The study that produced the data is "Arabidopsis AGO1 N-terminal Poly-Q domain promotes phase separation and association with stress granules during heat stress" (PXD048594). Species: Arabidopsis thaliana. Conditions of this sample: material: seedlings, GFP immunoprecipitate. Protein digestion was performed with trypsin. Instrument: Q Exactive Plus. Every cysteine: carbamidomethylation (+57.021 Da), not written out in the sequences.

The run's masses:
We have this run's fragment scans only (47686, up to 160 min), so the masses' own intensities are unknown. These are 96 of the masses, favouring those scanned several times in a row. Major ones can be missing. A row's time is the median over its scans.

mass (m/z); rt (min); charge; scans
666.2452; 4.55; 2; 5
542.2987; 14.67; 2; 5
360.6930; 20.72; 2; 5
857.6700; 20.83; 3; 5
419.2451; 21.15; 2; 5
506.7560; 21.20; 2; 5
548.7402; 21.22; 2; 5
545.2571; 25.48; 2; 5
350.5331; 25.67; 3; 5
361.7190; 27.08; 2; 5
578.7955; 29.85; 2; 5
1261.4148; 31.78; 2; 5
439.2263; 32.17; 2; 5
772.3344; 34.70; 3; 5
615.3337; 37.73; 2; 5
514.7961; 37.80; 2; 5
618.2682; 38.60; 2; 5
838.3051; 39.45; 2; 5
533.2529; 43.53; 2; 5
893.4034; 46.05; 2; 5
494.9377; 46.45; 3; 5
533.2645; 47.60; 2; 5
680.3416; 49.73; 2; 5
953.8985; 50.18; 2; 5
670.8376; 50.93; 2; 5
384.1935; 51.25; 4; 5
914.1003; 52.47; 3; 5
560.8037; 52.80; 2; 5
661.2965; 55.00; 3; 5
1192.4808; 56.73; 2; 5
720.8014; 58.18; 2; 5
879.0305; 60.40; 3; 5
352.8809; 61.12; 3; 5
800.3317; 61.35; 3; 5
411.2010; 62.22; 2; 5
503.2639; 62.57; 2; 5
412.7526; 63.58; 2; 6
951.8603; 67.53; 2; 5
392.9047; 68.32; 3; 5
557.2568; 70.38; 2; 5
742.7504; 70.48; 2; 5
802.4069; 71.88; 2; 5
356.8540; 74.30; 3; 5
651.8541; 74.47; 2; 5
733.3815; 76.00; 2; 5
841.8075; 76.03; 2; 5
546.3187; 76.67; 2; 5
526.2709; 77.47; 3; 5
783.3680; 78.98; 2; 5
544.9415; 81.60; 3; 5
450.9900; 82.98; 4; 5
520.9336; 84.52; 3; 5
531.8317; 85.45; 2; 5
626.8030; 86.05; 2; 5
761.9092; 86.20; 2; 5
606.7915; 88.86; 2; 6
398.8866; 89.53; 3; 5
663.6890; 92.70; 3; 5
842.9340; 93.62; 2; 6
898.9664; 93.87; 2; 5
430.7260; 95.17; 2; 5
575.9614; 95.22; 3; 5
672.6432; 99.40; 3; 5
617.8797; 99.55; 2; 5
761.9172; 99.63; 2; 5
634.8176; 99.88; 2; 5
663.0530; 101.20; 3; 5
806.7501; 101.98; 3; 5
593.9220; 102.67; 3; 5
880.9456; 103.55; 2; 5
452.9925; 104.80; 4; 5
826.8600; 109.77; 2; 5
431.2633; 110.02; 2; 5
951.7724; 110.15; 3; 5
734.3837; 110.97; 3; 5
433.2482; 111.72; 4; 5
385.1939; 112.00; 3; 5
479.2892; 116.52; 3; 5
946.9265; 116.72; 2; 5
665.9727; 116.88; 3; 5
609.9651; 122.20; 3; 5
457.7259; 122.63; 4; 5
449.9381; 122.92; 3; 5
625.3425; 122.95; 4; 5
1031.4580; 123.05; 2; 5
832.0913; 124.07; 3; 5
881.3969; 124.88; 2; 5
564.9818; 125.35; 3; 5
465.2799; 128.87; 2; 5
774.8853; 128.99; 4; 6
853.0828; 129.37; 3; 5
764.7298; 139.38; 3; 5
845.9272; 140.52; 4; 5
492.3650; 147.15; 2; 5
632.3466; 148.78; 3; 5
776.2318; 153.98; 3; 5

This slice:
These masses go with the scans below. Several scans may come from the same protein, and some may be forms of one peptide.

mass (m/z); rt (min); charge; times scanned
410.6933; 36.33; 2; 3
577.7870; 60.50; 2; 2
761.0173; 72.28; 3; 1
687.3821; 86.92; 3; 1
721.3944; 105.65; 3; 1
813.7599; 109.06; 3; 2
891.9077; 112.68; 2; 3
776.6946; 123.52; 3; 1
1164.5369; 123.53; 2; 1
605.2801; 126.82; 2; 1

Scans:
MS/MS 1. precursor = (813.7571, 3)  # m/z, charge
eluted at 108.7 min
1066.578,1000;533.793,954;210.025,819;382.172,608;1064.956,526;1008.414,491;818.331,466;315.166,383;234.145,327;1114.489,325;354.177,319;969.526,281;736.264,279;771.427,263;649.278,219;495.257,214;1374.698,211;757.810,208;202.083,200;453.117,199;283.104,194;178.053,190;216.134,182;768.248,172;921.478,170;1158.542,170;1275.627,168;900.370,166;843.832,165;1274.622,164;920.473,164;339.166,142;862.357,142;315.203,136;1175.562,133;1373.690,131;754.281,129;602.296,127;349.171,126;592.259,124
Candidate sequences:
1. NSLLSADGDKSSVVPPTPIEVADK, 0.90
From: Cell division cycle 5-like protein (CDC5, P92948)
Labelled peaks: 1066.578 is y10, 533.793 is y10++, 315.166 is b3, 969.526 is y9, 771.427 is y7, 1374.698 is b14 M+1, 202.083 is b2, 1275.627 is b13 M+1, 1274.622 is b13, 1175.562 is b12, 1373.690 is b14

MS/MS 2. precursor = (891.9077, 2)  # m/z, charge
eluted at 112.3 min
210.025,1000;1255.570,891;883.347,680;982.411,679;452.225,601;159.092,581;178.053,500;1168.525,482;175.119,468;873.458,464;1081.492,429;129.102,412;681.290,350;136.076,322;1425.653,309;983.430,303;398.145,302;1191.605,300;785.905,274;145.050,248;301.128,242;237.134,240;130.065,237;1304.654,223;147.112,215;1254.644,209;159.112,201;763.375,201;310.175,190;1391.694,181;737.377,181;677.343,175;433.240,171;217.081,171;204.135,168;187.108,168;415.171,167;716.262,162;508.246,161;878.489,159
Candidate sequences:
1. GNWGLSSVVSDNN[+0.9840]GYGR, 0.95
From: AT4g26650/T15N24_100 (At4g26650, Q8W569)
Labelled peaks: 1255.570 is y12, 883.347 is y8, 982.411 is y9, 452.225 is y4, 159.092 is imm(W), 1168.525 is y11, 175.119 is y1, 1081.492 is y10, 681.290 is y6, 136.076 is imm(Y), 1425.653 is y14, 398.145 is b4-NH3, 301.128 is internal NW, 159.112 is internal SV-CO, 187.108 is internal SV, 415.171 is b4

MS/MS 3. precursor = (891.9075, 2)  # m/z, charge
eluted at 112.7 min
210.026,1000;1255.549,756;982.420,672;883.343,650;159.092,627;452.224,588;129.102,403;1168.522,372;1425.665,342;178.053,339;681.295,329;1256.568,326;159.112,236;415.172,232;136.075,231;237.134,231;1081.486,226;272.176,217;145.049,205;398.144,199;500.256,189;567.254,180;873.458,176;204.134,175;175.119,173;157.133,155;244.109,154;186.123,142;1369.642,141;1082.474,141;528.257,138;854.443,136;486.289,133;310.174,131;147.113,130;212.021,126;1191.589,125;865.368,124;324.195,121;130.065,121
Same precursor as scan 2 and at about the same time. The peaks in common include scan 2's y4, y6, y8, y9, y10, y11, y12 and y14.
Candidate sequences:
1. GNWGLSSVVSDNN[+0.9840]GYGR, 0.98
From: AT4g26650/T15N24_100 (At4g26650, Q8W569)
Labelled peaks: 1255.549 is y12, 982.420 is y9, 883.343 is y8, 159.092 is imm(W), 452.224 is y4, 1168.522 is y11, 1425.665 is y14, 681.295 is y6, 415.172 is b4, 136.075 is imm(Y), 1081.486 is y10, 398.144 is b4-NH3, 567.254 is y5, 175.119 is y1, 244.109 is internal WG, 528.257 is b5

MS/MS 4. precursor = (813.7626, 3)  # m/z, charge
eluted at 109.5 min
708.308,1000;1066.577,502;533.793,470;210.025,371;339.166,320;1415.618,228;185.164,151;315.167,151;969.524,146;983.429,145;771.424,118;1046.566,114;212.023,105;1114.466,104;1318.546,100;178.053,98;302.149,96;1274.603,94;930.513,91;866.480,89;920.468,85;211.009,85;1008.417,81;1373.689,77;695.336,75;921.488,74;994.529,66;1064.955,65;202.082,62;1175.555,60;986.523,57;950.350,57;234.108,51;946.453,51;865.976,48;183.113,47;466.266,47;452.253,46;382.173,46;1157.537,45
The same precursor as scan 1. The peaks in common include scan 1's b2, b3, b12, b14, y7, y9, y10 and y10++.
Candidate sequences:
1. NSLLSADGDKSSVVPPTPIEVADK, 0.90
From: Cell division cycle 5-like protein (CDC5, P92948)
Labelled peaks: 1066.577 is y10, 533.793 is y10++, 315.167 is b3, 969.524 is y9, 771.424 is y7, 1373.689 is b14, 202.082 is b2, 1175.555 is b12, 1157.537 is b12-H2O
Probable second peptide in the scan: VIPGFMCQGGDFTAK, charge 2, m/z 814.38; its peaks: 466.266 is y4, 695.336 is y7, 983.429 is y9, 1114.466 is y10, 1318.546 is y12

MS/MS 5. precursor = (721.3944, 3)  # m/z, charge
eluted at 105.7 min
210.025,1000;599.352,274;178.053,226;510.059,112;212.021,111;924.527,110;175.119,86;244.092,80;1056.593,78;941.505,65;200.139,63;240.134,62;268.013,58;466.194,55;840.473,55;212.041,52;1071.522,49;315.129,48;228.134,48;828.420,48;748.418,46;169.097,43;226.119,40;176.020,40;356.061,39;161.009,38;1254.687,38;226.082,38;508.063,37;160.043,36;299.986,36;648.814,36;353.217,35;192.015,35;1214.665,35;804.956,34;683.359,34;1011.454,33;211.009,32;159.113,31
Candidate sequences:
1. QDAPAAILQANKLNDPEVVR, 0.90
From: Cell division cycle 5-like protein (CDC5, P92948)
Labelled peaks: 599.352 is y5, 924.527 is y17++, 175.119 is y1, 244.092 is b2, 941.505 is y8, 240.134 is internal APA, 466.194 is b5-NH3, 840.473 is y15++, 315.129 is b3, 828.420 is y7, 748.418 is y13++, 1254.687 is y11, 226.082 is b2-H2O, 353.217 is internal PAAI, 804.956 is y14++, 683.359 is y12-NH3++

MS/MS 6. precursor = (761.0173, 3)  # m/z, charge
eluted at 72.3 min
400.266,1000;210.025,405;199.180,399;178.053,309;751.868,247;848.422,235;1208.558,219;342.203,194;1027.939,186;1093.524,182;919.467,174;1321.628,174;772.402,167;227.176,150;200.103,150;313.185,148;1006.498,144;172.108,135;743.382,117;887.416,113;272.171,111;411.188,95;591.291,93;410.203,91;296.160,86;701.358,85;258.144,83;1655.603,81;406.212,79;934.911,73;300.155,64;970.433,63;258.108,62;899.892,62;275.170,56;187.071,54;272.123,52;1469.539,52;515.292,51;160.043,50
Candidate sequences:
1. LLDAACTKDENYDAADDPRK, 0.90
From: Cell division cycle 5-like protein (CDC5, P92948)
Labelled peaks: 400.266 is y3, 199.180 is a2, 342.203 is b3, 1027.939 is y18++, 772.402 is y7, 227.176 is b2, 887.416 is y8, 701.358 is y6, 934.911 is y16++, 300.155 is internal LDA, 970.433 is y17++, 258.108 is internal DAA, 515.292 is y4

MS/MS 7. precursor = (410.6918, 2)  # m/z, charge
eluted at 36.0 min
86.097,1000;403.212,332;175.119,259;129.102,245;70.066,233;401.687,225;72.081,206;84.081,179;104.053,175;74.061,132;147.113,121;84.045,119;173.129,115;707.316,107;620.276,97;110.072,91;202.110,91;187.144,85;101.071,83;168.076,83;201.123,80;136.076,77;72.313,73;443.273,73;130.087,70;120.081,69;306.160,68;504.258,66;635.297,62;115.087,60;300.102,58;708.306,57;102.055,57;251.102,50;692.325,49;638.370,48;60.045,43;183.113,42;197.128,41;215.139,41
Candidate sequences:
1. QGMTPMR, 0.90
From: Cell division cycle 5-like protein (CDC5, P92948)
Labelled peaks: 403.212 is y3, 175.119 is y1, 70.066 is imm(P), 401.687 is precursor-H2O++, 104.053 is imm(M), 74.061 is imm(T), 84.045 is imm(Q-NH3), 101.071 is a1, 168.076 is b2-H2O, 306.160 is y2, 504.258 is y4, 635.297 is y5, 300.102 is b3-NH3, 692.325 is y6

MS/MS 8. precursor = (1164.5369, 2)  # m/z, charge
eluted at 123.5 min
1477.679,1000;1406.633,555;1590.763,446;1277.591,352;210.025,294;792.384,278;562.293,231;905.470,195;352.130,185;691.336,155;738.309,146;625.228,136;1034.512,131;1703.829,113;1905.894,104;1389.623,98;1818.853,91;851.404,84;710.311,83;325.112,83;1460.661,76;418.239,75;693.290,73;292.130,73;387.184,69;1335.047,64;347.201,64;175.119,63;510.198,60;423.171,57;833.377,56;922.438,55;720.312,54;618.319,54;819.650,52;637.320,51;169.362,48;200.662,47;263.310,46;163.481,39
Candidate sequences:
1. MGYASDLLAENEELTEGSAATR, 0.99
From: Cell division cycle 5-like protein (CDC5, P92948)
Labelled peaks: 1477.679 is y14, 1406.633 is y13, 1590.763 is y15, 1277.591 is y12, 792.384 is y8, 562.293 is y6, 905.470 is y9, 352.130 is b3, 691.336 is y7, 738.309 is b7, 625.228 is b6, 1034.512 is y10, 1703.829 is y16, 1905.894 is y18, 1389.623 is y13-NH3, 1818.853 is y17, 851.404 is b8, 1460.661 is y14-NH3, 418.239 is y4, 292.130 is internal GYA, 387.184 is internal ASDL, 347.201 is y3, 175.119 is y1, 510.198 is b5, 423.171 is b4, 833.377 is b8-H2O, 922.438 is b9, 720.312 is b7-H2O

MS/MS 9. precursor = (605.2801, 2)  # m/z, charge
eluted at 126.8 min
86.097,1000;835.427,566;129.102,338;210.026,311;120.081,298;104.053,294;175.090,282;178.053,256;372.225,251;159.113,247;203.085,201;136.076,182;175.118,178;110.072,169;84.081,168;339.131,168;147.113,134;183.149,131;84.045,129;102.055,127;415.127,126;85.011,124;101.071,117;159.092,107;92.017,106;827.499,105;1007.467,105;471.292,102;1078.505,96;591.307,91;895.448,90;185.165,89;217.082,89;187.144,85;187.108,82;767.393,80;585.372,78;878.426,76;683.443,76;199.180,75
Candidate sequences:
1. MAGDPFWVMR, 0.99
From: Homoarginine-6-hydroxylase 2-ODD-C23.1 (2ODDC23.1, Q84MB6)
Labelled peaks: 835.427 is y6, 120.081 is imm(F), 104.053 is imm(M), 175.090 is a2, 203.085 is b2, 175.118 is y1, 159.092 is imm(W), 1007.467 is y8, 1078.505 is y9, 591.307 is y4

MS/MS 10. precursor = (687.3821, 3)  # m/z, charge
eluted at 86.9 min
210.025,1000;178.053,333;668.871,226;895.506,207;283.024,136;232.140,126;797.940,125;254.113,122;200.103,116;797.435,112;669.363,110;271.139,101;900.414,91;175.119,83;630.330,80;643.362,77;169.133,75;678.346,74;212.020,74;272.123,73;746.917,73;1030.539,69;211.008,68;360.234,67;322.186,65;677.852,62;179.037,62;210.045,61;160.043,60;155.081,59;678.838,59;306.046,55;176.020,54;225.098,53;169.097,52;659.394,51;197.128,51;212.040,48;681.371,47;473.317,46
Candidate sequences:
1. QAAPVTGVPVAPTLDQRPSR, 0.90
From: Tobamovirus multiplication protein 2A (TOM2A, Q9C5W7)
Labelled peaks: 668.871 is y12++, 895.506 is y17++, 797.940 is y15++ M+1, 254.113 is b3-NH3, 200.103 is b2, 797.435 is y15++, 271.139 is b3, 175.119 is y1, 643.362 is y5, 746.917 is y14++, 322.186 is y5++, 681.371 is precursor-H2O+++

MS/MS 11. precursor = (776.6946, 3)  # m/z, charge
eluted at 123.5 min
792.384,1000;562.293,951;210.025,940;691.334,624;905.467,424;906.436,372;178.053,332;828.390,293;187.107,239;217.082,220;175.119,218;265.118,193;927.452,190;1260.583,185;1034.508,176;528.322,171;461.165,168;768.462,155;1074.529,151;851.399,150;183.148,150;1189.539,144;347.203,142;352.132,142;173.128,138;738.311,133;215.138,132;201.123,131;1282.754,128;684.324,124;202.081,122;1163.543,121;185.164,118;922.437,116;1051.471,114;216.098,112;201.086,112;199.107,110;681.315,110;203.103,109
Same neutral mass as scan 8, at another charge and at about the same time. Shared peaks include scan 8's b9, y1, y3, y6, y7, y8, y9 and y10.
Candidate sequences:
1. MGYASDLLAENEELTEGSAATR, 0.99
From: Cell division cycle 5-like protein (CDC5, P92948)
Labelled peaks: 792.384 is y8, 562.293 is y6, 691.334 is y7, 905.467 is y9, 175.119 is y1, 1034.508 is y10, 851.399 is b8, 347.203 is y3, 352.132 is b3, 738.311 is b7, 215.138 is internal LT, 1163.543 is y11, 922.437 is b9, 1051.471 is b10, 216.098 is internal GSA, 201.086 is internal AE

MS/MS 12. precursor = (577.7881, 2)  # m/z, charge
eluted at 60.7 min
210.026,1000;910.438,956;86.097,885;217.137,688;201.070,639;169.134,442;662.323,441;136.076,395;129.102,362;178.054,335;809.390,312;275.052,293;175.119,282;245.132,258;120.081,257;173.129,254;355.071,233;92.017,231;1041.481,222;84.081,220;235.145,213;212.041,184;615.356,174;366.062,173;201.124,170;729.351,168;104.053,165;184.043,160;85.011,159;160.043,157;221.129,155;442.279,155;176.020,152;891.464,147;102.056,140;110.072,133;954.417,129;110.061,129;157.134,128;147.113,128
Candidate sequences:
1. IMTFSQQGSR, 0.90
From: AT-hook motif nuclear-localized protein 4 (AHL4, Q9FHM5) (or a close relative)
Labelled peaks: 910.438 is y8, 86.097 is imm(L/I), 217.137 is a2, 662.323 is y6, 809.390 is y7, 175.119 is y1, 245.132 is b2, 120.081 is imm(F), 1041.481 is y9, 104.053 is imm(M)

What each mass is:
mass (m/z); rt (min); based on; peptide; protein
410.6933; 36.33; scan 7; QGMTPMR; CDC5
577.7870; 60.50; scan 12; IMTFSQQGSR; AHL4 (or a close relative)
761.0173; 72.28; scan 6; LLDAACTKDENYDAADDPRK; CDC5
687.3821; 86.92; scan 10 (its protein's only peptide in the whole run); QAAPVTGVPVAPTLDQRPSR; TOM2A (rests on one peptide)
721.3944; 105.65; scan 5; QDAPAAILQANKLNDPEVVR; CDC5
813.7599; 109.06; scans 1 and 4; NSLLSADGDKSSVVPPTPIEVADK; CDC5
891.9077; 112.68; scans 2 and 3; GNWGLSSVVSDNN[+0.9840]GYGR; AT4g26650/T15N24_100 (Q8W569)
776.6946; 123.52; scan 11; MGYASDLLAENEELTEGSAATR; CDC5
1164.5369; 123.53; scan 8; MGYASDLLAENEELTEGSAATR; CDC5
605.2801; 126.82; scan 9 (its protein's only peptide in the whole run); MAGDPFWVMR; 2ODDC23.1 (rests on one peptide)

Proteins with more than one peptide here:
- Scans 1, 4, 5, 6, 7, 8 and 11: 5 peptides of Cell division cycle 5-like protein (CDC5, P92948). These scans cover residues 102-121, 271-290, 313-334, 346-352 and 556-579 of its 844 residues.